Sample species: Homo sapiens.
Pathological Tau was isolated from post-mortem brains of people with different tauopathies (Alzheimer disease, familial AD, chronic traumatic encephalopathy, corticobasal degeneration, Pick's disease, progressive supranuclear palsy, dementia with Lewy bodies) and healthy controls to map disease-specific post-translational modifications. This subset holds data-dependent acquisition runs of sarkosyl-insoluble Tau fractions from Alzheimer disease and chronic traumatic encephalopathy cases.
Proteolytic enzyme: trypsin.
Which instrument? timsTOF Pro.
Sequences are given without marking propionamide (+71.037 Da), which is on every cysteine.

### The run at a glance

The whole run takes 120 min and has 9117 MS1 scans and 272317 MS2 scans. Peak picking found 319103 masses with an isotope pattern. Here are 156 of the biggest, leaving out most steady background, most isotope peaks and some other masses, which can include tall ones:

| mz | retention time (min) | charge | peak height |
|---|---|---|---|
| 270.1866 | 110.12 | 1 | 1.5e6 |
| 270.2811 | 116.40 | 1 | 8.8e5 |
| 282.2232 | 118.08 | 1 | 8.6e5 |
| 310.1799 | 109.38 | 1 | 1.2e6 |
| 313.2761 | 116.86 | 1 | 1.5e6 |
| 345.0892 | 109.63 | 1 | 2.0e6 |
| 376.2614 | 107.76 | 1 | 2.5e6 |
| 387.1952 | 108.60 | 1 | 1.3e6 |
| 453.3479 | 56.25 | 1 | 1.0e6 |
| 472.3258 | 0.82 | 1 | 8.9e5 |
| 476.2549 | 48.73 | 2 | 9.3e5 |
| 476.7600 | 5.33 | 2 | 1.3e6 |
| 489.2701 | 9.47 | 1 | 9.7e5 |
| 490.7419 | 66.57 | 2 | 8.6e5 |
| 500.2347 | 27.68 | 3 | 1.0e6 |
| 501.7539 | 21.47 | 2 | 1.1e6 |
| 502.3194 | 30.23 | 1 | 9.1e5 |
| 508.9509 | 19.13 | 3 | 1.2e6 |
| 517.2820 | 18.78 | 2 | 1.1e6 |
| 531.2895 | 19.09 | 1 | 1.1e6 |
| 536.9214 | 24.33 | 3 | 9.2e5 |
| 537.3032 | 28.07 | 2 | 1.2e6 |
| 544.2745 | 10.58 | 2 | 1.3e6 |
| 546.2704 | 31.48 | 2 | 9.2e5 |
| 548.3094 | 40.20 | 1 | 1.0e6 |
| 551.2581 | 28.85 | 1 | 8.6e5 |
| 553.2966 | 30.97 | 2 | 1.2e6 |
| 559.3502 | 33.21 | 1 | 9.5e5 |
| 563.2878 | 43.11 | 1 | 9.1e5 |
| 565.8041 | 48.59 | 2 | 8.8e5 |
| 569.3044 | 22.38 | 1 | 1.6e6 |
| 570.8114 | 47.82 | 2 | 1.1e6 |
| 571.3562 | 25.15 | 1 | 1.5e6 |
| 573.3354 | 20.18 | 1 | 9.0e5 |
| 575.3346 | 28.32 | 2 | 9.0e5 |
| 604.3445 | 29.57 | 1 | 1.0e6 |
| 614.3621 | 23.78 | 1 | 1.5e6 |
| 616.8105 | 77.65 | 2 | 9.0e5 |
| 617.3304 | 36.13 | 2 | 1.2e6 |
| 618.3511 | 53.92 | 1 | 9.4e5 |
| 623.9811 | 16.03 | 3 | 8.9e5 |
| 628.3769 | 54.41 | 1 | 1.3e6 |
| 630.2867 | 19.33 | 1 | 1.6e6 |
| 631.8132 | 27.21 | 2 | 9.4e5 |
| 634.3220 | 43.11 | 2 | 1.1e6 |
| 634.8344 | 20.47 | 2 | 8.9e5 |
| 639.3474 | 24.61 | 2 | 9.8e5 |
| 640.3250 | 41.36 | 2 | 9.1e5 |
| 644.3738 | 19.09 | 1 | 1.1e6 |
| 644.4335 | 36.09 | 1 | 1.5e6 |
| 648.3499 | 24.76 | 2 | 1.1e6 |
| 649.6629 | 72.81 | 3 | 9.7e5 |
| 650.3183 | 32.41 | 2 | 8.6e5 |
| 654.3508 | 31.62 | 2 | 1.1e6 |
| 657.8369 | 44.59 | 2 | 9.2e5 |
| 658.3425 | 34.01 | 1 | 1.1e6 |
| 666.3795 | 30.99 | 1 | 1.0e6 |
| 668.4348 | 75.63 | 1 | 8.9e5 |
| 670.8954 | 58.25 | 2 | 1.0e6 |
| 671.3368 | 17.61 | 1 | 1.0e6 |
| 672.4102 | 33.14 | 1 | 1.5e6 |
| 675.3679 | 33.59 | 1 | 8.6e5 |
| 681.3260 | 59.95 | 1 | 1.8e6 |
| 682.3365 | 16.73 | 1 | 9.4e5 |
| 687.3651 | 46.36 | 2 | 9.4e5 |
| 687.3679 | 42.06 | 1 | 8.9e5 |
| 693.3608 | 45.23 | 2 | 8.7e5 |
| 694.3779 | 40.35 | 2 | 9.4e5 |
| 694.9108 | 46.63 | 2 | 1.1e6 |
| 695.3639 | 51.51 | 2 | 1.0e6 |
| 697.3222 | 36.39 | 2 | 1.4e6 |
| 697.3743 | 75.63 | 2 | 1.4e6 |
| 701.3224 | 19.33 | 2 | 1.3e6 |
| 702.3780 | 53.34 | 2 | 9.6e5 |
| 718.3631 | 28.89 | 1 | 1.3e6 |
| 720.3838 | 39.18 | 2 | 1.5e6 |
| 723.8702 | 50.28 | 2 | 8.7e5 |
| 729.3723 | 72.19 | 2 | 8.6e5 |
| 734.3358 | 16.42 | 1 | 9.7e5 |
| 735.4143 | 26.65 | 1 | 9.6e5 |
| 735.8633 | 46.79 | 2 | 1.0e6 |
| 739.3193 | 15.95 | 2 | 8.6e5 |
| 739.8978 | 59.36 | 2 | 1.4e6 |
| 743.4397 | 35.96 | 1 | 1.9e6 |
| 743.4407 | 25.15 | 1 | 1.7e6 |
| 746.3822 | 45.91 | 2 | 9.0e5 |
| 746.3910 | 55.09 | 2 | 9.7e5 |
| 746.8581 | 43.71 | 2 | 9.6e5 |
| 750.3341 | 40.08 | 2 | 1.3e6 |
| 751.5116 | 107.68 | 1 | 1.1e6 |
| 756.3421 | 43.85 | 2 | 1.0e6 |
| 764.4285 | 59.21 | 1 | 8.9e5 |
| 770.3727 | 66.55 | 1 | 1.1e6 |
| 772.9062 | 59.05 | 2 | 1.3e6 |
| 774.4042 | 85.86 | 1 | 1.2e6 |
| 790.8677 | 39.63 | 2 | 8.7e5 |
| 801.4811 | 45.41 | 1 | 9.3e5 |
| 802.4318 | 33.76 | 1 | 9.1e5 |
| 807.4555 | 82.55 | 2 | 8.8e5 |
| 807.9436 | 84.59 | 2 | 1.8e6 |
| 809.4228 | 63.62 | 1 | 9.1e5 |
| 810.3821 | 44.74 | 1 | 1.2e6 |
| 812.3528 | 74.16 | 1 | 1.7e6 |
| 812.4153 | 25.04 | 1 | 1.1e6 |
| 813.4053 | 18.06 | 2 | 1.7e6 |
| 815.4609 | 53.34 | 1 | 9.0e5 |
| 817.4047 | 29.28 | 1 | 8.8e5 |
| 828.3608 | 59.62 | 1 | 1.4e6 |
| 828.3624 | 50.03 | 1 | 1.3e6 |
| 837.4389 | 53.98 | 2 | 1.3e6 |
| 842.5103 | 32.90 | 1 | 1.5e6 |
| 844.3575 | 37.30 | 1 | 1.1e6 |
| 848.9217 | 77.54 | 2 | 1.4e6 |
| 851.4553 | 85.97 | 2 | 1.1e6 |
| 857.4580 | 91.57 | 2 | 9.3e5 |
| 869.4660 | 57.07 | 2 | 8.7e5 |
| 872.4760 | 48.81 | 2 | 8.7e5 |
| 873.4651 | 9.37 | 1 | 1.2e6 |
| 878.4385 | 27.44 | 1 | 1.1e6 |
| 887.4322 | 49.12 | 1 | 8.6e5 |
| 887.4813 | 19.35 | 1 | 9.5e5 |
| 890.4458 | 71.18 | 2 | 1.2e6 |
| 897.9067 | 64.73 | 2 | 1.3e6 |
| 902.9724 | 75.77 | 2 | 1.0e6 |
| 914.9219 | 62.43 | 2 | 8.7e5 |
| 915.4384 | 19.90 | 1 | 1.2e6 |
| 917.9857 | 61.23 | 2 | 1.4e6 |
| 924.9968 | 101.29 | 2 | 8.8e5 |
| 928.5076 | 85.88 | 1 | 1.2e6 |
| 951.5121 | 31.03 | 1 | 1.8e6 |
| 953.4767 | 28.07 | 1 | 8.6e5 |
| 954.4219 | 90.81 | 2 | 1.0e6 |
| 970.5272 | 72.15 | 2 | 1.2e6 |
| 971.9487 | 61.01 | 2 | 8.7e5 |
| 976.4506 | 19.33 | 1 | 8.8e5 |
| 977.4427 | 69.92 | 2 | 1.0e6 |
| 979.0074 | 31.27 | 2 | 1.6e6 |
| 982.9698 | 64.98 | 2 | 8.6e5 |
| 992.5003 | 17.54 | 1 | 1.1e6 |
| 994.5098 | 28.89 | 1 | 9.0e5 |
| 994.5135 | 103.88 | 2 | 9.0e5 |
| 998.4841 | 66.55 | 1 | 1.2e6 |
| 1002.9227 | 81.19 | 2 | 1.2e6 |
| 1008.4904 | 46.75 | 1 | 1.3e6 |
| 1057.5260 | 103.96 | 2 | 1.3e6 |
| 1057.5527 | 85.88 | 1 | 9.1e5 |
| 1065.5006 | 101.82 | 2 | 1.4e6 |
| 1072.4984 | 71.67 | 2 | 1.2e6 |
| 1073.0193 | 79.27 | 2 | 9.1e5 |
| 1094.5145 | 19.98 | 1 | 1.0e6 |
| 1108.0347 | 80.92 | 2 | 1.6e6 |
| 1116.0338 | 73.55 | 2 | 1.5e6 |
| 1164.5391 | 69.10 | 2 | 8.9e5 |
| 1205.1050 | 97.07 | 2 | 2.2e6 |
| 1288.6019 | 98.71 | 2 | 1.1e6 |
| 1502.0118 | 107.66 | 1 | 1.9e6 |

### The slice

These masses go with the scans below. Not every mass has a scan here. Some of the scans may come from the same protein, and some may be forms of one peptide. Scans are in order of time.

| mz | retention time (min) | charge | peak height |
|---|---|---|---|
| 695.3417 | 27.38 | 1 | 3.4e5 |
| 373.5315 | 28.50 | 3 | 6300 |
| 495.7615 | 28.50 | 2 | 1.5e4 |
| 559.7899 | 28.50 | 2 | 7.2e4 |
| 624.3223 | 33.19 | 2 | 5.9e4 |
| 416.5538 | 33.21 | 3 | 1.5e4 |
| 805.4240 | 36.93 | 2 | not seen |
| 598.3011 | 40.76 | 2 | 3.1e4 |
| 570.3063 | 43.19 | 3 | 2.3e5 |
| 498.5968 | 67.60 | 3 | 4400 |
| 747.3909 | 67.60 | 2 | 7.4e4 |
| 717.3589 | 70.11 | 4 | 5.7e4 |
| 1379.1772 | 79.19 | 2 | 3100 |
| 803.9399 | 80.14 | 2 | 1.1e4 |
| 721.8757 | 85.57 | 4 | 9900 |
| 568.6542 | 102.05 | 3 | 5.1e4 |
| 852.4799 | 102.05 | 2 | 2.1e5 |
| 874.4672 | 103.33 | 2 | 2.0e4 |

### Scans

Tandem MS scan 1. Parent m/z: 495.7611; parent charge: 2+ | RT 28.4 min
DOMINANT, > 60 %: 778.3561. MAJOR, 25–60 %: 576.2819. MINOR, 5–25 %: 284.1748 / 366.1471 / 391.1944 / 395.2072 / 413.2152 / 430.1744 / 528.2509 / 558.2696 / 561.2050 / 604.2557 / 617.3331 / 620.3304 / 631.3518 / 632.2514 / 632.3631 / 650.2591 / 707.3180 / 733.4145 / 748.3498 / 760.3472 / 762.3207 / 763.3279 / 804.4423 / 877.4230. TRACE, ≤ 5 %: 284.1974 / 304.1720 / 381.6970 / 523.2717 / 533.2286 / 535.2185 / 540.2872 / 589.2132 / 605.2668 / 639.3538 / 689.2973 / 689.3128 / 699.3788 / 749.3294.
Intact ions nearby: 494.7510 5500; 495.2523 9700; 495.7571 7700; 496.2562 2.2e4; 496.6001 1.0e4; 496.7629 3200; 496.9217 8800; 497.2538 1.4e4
Best hit: LVAMYEHK, probability 0.99
Protein: Glucose-6-phosphate isomerase (GPI, P06744)
Fragment matches: 778.3561 = y6 | 576.2819 = y4 | 707.3180 = y5 | 760.3472 = y6-H2O | 877.4230 = y7 | 284.1748 = y2 | 395.2072 = y3-H2O | 413.2152 = y3 | 558.2696 = y4-H2O | 366.1471 = int AMY | 430.1744 = int YEH | 689.3128 = y5-H2O | 284.1974 = b3

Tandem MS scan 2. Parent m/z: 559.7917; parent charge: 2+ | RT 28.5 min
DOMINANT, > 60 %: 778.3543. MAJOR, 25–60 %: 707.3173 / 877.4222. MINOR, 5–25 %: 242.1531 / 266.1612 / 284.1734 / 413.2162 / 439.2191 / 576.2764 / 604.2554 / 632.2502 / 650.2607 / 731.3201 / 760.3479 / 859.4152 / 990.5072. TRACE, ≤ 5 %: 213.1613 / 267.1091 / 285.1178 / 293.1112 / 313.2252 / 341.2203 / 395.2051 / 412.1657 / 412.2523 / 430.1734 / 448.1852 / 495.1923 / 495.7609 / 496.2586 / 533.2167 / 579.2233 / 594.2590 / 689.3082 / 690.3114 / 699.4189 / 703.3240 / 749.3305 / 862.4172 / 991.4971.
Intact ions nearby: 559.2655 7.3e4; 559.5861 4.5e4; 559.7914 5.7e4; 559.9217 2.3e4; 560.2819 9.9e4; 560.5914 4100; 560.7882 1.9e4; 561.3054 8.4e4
Against scan 1, this peptide measures about 128.06 Da heavier. The two peak together, so the shorter may have broken off the longer in the ion source. The peaks in common include scan 1's y2, y3, y4, y5, y6 and y7. Shifted by that mass: scan 1's b3 to 412.2523 (b5 here).
Best hit: GALVAMYEHK, probability 0.99
Protein: Glucose-6-phosphate isomerase (GPI, P06744)
Fragment matches: 778.3543 = y6 | 877.4222 = y7 | 707.3173 = y5 | 576.2764 = y4 | 284.1734 = y2 | 760.3479 = y6-H2O | 413.2162 = y3 | 242.1531 = b3 | 439.2191 = y7++ | 990.5072 = y8 | 266.1612 = y2-H2O | 859.4152 = y7-H2O | 430.1734 = int YEH | 395.2051 = y3-H2O | 495.1923 = int AMYE | 267.1091 = int EH | 412.2523 = b5 | 341.2203 = b4 | 313.2252 = a4 | 496.2586 = y8++ 13C | 495.7609 = y8++ | 689.3082 = y5-H2O | 293.1112 = int YE | 213.1613 = int LV | 412.1657 = int YEH-H2O

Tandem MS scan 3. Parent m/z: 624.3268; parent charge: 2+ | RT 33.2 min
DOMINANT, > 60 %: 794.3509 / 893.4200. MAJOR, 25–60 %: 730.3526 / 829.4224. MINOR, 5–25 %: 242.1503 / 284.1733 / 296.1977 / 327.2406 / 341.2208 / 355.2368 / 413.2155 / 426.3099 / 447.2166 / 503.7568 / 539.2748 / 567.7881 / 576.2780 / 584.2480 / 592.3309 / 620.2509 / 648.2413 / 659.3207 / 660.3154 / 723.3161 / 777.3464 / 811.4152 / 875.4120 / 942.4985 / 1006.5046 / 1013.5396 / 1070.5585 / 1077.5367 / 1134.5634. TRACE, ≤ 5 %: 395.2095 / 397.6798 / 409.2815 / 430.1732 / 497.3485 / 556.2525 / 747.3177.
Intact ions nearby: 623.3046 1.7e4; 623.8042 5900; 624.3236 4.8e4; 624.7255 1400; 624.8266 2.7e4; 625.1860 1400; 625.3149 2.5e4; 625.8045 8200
Compared with scan 2, the neutral mass is about 129.07 Da heavier. The peaks in common include that scan's y2, y3 and y4. Moved by the same mass, divided by the ion's charge: that scan's y7 to 1006.5046 (y8 here), y7++ to 503.7568 (y8++ here).
Best hit: LGALVAM(+15.99)YEHK, probability 0.99
Protein: Glucose-6-phosphate isomerase (GPI, P06744)
Fragment matches: 794.3509 = y6 | 893.4200 = y7 | 730.3526 = y6-CH4SO | 829.4224 = y7-CH4SO | 576.2780 = y4 | 723.3161 = y5 | 327.2406 = a4 | 659.3207 = y5-CH4SO | 242.1503 = b3 | 1134.5634 = y10 | 341.2208 = int GALV | 355.2368 = b4 | 1006.5046 = y8 | 284.1733 = y2 | 567.7881 = y10++ | 875.4120 = y7-H2O | 503.7568 = y8++ | 539.2748 = y9++ | 447.2166 = y7++ | 1070.5585 = y10-CH4SO | 1077.5367 = y9 | 413.2155 = y3 | 1013.5396 = y9-CH4SO | 592.3309 = p-CH4SO++ | 430.1732 = int YEH | 397.6798 = y6++

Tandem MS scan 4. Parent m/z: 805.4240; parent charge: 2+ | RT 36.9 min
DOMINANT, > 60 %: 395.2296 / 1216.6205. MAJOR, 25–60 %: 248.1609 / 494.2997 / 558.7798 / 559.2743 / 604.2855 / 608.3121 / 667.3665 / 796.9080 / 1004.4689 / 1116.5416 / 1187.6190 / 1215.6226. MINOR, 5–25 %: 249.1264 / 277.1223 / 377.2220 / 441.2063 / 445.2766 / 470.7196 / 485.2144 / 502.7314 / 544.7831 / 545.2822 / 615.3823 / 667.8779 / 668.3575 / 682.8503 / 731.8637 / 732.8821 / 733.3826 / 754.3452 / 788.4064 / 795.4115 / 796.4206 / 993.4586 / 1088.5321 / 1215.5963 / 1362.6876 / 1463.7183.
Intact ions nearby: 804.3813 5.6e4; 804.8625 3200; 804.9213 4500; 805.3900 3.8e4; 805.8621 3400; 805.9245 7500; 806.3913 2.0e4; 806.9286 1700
Best hit: FEGNRPTNSIVFTK, probability 0.85; alternatively something else, probability 0.15
Protein: Glucose-6-phosphate isomerase (GPI, P06744)
Fragment matches: 395.2296 = y3 | 1216.6205 = b11 13C | 1116.5416 = b10 | 1215.6226 = b11 | 608.3121 = b11++ | 796.9080 = p-NH3++ | 667.3665 = y12++ | 604.2855 = b5 | 1187.6190 = a11 | 494.2997 = y4 | 248.1609 = y2 | 558.7798 = b10++ | 796.4206 = p-H2O++ | 1362.6876 = b12 | 1463.7183 = b13 | 249.1264 = a2 | 377.2220 = y3-H2O | 277.1223 = b2

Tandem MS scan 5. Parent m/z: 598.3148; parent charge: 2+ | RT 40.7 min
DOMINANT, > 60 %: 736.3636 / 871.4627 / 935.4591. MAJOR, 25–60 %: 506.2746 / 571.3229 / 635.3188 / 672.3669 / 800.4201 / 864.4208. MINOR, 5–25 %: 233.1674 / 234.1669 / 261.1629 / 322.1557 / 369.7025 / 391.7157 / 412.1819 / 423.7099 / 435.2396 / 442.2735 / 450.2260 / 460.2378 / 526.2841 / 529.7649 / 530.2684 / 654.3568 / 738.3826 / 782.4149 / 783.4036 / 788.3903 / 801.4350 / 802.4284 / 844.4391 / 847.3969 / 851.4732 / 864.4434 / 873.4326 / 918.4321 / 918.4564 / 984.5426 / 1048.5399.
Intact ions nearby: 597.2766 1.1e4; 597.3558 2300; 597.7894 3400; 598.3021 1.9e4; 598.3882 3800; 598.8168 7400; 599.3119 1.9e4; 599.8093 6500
Best hit: FLAQTEALM(+15.99)R, probability 0.99
Protein: Glucose-6-phosphate isomerase (GPI, P06744)
Fragment matches: 935.4591 = y8 | 871.4627 = y8-CH4SO | 736.3636 = y6 | 635.3188 = y5 | 864.4208 = y7 | 672.3669 = y6-CH4SO | 800.4201 = y7-CH4SO | 506.2746 = y4 | 571.3229 = y5-CH4SO | 233.1674 = a2 | 847.3969 = y7-NH3 | 918.4321 = y8-NH3 | 261.1629 = b2 | 435.2396 = y3 | 442.2735 = y4-CH4SO | 322.1557 = y2 | 423.7099 = y7-H2O++ | 1048.5399 = y9 | 984.5426 = y9-CH4SO

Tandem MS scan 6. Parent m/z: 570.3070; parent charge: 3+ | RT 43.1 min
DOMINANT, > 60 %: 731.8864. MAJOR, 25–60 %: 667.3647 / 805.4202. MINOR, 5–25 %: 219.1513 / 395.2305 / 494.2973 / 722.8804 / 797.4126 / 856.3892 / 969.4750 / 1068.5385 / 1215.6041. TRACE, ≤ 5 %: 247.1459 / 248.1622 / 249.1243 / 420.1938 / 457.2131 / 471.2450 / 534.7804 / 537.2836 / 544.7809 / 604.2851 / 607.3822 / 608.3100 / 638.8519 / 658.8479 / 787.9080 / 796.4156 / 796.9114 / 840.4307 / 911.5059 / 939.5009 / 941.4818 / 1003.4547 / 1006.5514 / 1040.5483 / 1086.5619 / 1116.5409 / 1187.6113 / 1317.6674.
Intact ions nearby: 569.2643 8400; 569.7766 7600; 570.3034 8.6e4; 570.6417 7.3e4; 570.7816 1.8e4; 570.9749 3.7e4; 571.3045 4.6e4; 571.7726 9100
Relative to scan 4, the neutral mass is about 99.07 Da heavier. Shared peaks include that scan's y2, y3, y4 and y12++. Moved by the same mass, divided by the ion's charge: that scan's b10 to 1215.6041 (b11 here), b10++ to 608.3100 (b11++ here).
Best hit: VFEGNRPTNSIVFTK, probability 0.99
Protein: Glucose-6-phosphate isomerase (GPI, P06744)
Fragment matches: 731.8864 = y13++ | 805.4202 = y14++ | 667.3647 = y12++ | 395.2305 = y3 | 722.8804 = y13-H2O++ | 494.2973 = y4 | 1215.6041 = b11 | 219.1513 = a2 | 797.4126 = y14-NH3++ 13C | 1187.6113 = a11 | 249.1243 = int FT | 248.1622 = y2 | 1006.5514 = y9 | 537.2836 = y14+++ | 638.8519 = y11++ | 796.9114 = y14-NH3++ | 658.8479 = y12-NH3++ | 247.1459 = b2 | 608.3100 = b11++ | 607.3822 = y5 | 457.2131 = int EGNR | 796.4156 = y14-H2O++

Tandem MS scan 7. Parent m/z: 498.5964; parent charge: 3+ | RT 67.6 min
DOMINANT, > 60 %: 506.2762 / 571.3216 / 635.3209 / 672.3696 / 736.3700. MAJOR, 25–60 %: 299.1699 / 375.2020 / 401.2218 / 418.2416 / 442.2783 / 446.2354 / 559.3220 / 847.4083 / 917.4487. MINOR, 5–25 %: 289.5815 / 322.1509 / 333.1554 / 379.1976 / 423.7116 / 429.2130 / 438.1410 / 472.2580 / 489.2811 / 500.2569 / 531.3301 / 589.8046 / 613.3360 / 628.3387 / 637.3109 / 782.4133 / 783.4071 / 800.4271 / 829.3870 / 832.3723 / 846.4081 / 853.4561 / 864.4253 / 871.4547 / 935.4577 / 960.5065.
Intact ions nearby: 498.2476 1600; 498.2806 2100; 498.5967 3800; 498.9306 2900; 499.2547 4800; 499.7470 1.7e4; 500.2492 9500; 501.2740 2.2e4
Relative to scan 5, this peptide measures about 298.15 Da heavier. Recurring here: that scan's y2, y4, y5, y6, y7 and y8. Shifted by that mass: that scan's b2 to 559.3220 (b5 here).
Best hit: LANFLAQTEALM(+15.99)R, probability 0.99
Protein: Glucose-6-phosphate isomerase (GPI, P06744)
Fragment matches: 506.2762 = y4 | 672.3696 = y6-CH4SO | 736.3700 = y6 | 635.3209 = y5 | 571.3216 = y5-CH4SO | 442.2783 = y4-CH4SO | 375.2020 = int NFL | 299.1699 = b3 | 418.2416 = a4 | 847.4083 = y7-NH3 | 917.4487 = y8-H2O | 446.2354 = b4 | 559.3220 = b5 | 333.1554 = int ANF | 935.4577 = y8 | 322.1509 = y2 | 429.2130 = b4-NH3 | 864.4253 = y7 | 613.3360 = b6-NH3 | 846.4081 = y7-H2O | 871.4547 = y8-CH4SO | 531.3301 = a5 | 800.4271 = y7-CH4SO | 423.7116 = y7-H2O++ | 589.8046 = y10-NH3++

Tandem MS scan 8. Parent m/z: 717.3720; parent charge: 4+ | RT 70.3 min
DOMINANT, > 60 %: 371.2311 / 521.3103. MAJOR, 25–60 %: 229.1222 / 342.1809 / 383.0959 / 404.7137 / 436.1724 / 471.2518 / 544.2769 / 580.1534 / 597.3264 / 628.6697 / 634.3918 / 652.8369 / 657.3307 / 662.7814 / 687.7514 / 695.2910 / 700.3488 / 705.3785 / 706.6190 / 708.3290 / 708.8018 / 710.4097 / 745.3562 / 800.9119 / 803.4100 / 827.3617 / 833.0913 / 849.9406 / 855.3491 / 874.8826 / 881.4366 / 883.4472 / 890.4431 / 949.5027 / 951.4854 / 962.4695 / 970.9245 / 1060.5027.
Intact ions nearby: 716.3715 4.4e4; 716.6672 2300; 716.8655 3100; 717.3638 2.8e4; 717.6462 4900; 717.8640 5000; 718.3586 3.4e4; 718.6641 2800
Best hit: KIEPELDGSAQVTSHDAST(-18.01)NGLINFIK, probability 0.10; alternatively KIEPELDGSAQVT(-18.01)SHDASTNGLINFIK, probability 0.10; alternatively KIEPELDGSAQVTS(-18.01)HDASTNGLINFIK, probability 0.05; alternatively KIEPELDGSAQVTSHDAS(-18.01)TNGLINFIK, probability 0.05; alternatively something else, probability 0.70
The site of the modification is ambiguous.
Protein: Glucose-6-phosphate isomerase (GPI, P06744), if the peptide is right
Fragment matches for the leading candidate: 371.2311 = b3 | 521.3103 = y4 | 849.9406 = y16++ | 710.4097 = b6 | 597.3264 = b5 | 949.5027 = y18++ | 634.3918 = y5 | 404.7137 = b7-NH3++ | 951.4854 = b9-H2O | 1060.5027 = b21++ | 471.2518 = y13+++

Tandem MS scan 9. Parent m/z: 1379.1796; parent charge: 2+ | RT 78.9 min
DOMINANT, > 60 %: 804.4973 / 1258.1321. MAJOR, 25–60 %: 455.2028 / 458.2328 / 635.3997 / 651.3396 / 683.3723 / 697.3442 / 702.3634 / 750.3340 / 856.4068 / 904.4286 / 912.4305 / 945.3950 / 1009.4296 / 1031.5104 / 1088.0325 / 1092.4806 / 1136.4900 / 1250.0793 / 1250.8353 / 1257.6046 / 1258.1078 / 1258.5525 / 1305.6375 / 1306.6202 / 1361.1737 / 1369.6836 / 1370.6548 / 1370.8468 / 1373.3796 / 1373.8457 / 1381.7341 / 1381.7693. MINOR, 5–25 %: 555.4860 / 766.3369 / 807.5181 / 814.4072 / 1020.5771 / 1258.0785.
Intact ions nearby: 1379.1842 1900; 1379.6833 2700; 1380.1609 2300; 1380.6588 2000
Best hit: IEPELDGSAQVTSHDASTN(+0.98)GLINFIK, probability 0.35; alternatively something else, probability 0.65
Protein: Glucose-6-phosphate isomerase (GPI, P06744), if the peptide is right
Fragment matches: 804.4973 = y7 | 1258.1078 = y24++ | 912.4305 = b9 | 1370.6548 = p-NH3++ | 697.3442 = b6 | 1020.5771 = y9

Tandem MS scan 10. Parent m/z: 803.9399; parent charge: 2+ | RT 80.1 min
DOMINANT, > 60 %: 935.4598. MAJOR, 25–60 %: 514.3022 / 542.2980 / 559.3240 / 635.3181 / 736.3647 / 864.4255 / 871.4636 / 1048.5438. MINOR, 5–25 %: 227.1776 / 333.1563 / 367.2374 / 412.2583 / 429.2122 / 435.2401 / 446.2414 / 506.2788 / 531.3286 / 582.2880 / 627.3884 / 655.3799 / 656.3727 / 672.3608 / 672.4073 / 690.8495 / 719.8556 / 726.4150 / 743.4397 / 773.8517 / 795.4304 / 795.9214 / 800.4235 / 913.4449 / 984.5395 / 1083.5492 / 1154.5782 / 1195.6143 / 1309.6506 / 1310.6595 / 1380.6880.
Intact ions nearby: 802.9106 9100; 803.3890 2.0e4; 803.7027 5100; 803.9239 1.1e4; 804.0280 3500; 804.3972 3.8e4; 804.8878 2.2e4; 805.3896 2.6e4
Against scan 7, the neutral mass is about 113.10 Da heavier. The peaks in common include scan 7's y4, y5, y6, y7 and y8. Moved by the same mass: scan 7's b3 to 412.2583 (b4 here), b4 to 559.3240 (b5 here), b5 to 672.4073 (b6 here), y2 to 435.2401 (y3 here).
Best hit: LLANFLAQTEALM(+15.99)R, probability 0.99
Protein: Glucose-6-phosphate isomerase (GPI, P06744)
Fragment matches: 935.4598 = y8 | 864.4255 = y7 | 559.3240 = b5 | 1048.5438 = y9 | 736.3647 = y6 | 871.4636 = y8-CH4SO | 635.3181 = y5 | 542.2980 = b5-NH3 | 800.4235 = y7-CH4SO | 1195.6143 = y10 | 446.2414 = int LANF | 412.2583 = b4 | 333.1563 = int ANF | 531.3286 = a5 | 655.3799 = b6-NH3 | 506.2788 = y4 | 743.4397 = b7 | 690.8495 = y12++ | 726.4150 = b7-NH3 | 672.4073 = b6 | 435.2401 = y3 | 1380.6880 = y12 | 1309.6506 = y11 | 227.1776 = b2

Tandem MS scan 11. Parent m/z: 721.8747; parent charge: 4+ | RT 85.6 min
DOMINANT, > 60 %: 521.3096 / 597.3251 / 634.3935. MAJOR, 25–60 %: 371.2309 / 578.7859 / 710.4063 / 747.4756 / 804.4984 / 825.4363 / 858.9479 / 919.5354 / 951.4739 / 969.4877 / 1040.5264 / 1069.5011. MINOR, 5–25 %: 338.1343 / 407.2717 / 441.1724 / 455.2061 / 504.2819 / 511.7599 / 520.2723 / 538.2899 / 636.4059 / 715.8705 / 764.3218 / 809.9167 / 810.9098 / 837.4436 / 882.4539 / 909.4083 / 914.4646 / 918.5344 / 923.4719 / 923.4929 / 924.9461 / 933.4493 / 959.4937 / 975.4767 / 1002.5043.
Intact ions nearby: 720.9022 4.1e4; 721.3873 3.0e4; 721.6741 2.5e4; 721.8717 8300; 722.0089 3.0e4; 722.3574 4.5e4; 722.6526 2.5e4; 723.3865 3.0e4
Best hit: KIEPELDGSAQVTSHDASTNGLINFIK, probability 0.99
Protein: Glucose-6-phosphate isomerase (GPI, P06744)
Fragment matches: 634.3935 = y5 | 521.3096 = y4 | 597.3251 = b5 | 804.4984 = y7 | 371.2309 = b3 | 1040.5264 = b10 | 951.4739 = b9-H2O | 858.9479 = y16++ | 825.4363 = b7 | 969.4877 = b9 | 710.4063 = b6 | 1069.5011 = b21++ | 747.4756 = y6 | 918.5344 = y8 | 914.4646 = y17-NH3++ | 882.4539 = b8 | 511.7599 = b10-H2O++ | 924.9461 = b18-NH3++ | 504.2819 = y4-NH3 | 933.4493 = b18++ | 441.1724 = int TSHD

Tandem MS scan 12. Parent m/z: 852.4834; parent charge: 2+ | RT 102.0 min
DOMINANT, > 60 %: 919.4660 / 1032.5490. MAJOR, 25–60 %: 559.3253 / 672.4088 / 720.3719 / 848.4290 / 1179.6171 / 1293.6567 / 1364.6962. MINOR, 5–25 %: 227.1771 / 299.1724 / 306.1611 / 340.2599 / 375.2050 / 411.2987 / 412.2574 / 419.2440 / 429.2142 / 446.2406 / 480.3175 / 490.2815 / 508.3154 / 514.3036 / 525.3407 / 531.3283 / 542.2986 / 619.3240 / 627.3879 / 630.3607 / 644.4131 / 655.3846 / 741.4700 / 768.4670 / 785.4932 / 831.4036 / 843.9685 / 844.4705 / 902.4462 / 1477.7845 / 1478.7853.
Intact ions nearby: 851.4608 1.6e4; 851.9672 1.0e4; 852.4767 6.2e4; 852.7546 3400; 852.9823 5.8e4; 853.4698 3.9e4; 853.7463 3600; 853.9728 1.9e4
Against scan 10, the neutral mass is about 97.09 Da heavier. Recurring here: that scan's b2. Shifted by that mass: scan 10's y8 to 1032.5490 (y9 here), y12 to 1477.7845 (y13 here).
Best hit: ILLANFLAQTEALMR, probability 0.99
Protein: Glucose-6-phosphate isomerase (GPI, P06744)
Fragment matches: 919.4660 = y8 | 1032.5490 = y9 | 848.4290 = y7 | 720.3719 = y6 | 1293.6567 = y11 | 672.4088 = b6 | 1179.6171 = y10 | 1364.6962 = y12 | 655.3846 = b6-NH3 | 340.2599 = b3 | 446.2406 = int LANF | 619.3240 = y5 | 490.2815 = y4 | 227.1771 = b2 | 508.3154 = b5-NH3 | 768.4670 = b7-NH3 | 419.2440 = y3 | 411.2987 = b4 | 525.3407 = b5 | 644.4131 = a6 | 844.4705 = p-NH3++ 13C | 1478.7853 = y13 13C | 299.1724 = int LAN | 375.2050 = int NFL | 1477.7845 = y13 | 785.4932 = b7 | 306.1611 = y2 | 831.4036 = y7-NH3 | 412.2574 = int LLAN | 902.4462 = y8-NH3 | 843.9685 = p-NH3++

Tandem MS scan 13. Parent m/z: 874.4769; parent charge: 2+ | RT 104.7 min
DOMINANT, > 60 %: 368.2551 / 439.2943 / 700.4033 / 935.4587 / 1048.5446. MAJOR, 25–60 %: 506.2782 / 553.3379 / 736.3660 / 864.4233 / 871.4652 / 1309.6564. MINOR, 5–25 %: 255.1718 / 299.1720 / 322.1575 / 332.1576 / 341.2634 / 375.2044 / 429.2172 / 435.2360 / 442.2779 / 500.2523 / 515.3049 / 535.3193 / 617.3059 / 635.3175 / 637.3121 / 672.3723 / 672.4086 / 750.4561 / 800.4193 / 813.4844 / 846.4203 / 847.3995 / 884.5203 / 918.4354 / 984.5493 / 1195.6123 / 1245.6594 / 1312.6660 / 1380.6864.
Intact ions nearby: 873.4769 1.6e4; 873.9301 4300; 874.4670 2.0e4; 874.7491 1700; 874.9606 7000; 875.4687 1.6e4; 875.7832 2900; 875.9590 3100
Compared with scan 10, the neutral mass is about 141.07 Da heavier. Shared peaks include scan 10's y5, y6, y7, y8, y9, y10, y11 and y12. Moved by the same mass: scan 10's b2 to 368.2551 (b3 here), b4 to 553.3379 (b5 here), b5 to 700.4033 (b6 here), b6 to 813.4844 (b7 here), b7 to 884.5203 (b8 here).
Best hit: (+27.99)-ILLANFLAQTEALM(+15.99)R, probability 0.90
Protein: Glucose-6-phosphate isomerase (GPI, P06744)
Fragment matches: 935.4587 = y8 | 700.4033 = b6 | 368.2551 = b3 | 1048.5446 = y9 | 439.2943 = b4 | 864.4233 = y7 | 553.3379 = b5 | 1309.6564 = y11 | 736.3660 = y6 | 506.2782 = y4 | 871.4652 = y8-CH4SO | 255.1718 = b2 | 1195.6123 = y10 | 635.3175 = y5 | 1380.6864 = y12 | 984.5493 = y9-CH4SO | 442.2779 = y4-CH4SO | 435.2360 = y3 | 884.5203 = b8 | 813.4844 = b7 | 672.4086 = a6 | 299.1720 = int LAN | 375.2044 = int NFL | 535.3193 = b5-H2O | 617.3059 = y5-H2O | 847.3995 = y7-NH3 | 846.4203 = y7-H2O | 322.1575 = y2 | 1245.6594 = y11-CH4SO | 918.4354 = y8-NH3

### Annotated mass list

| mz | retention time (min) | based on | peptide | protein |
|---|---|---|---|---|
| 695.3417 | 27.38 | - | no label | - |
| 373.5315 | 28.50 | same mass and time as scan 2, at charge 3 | GALVAMYEHK | GPI |
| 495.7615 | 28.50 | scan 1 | LVAMYEHK | GPI |
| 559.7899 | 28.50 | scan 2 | GALVAMYEHK | GPI |
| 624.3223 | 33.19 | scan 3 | LGALVAM(+15.99)YEHK | GPI |
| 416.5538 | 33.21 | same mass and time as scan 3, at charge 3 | LGALVAM(+15.99)YEHK | GPI |
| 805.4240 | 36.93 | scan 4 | FEGNRPTNSIVFTK | GPI |
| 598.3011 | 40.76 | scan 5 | FLAQTEALM(+15.99)R | GPI |
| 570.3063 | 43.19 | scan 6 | VFEGNRPTNSIVFTK | GPI |
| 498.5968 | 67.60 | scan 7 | LANFLAQTEALM(+15.99)R | GPI |
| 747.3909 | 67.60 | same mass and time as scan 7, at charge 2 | LANFLAQTEALM(+15.99)R | GPI |
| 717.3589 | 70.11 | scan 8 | KIEPELDGSAQVTSHDAST(-18.01)NGLINFIK (only a guess) | GPI, if the peptide is right |
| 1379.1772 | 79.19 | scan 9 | IEPELDGSAQVTSHDASTN(+0.98)GLINFIK (only a guess) | GPI, if the peptide is right |
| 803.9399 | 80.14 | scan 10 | LLANFLAQTEALM(+15.99)R | GPI |
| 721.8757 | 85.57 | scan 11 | KIEPELDGSAQVTSHDASTNGLINFIK | GPI |
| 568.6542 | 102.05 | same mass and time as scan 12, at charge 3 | ILLANFLAQTEALMR | GPI |
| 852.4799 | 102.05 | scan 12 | ILLANFLAQTEALMR | GPI |
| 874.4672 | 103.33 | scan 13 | (+27.99)-ILLANFLAQTEALM(+15.99)R | GPI |

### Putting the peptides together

- Scans 1, 2, 3, 4, 5, 6, 7, 10, 11, 12 and 13: 10 peptides of Glucose-6-phosphate isomerase (GPI, P06744). These scans cover residues 424-438, 467-481, 487-497 and 524-550 of its 558 residues. Scans 8 and 9 may belong here too.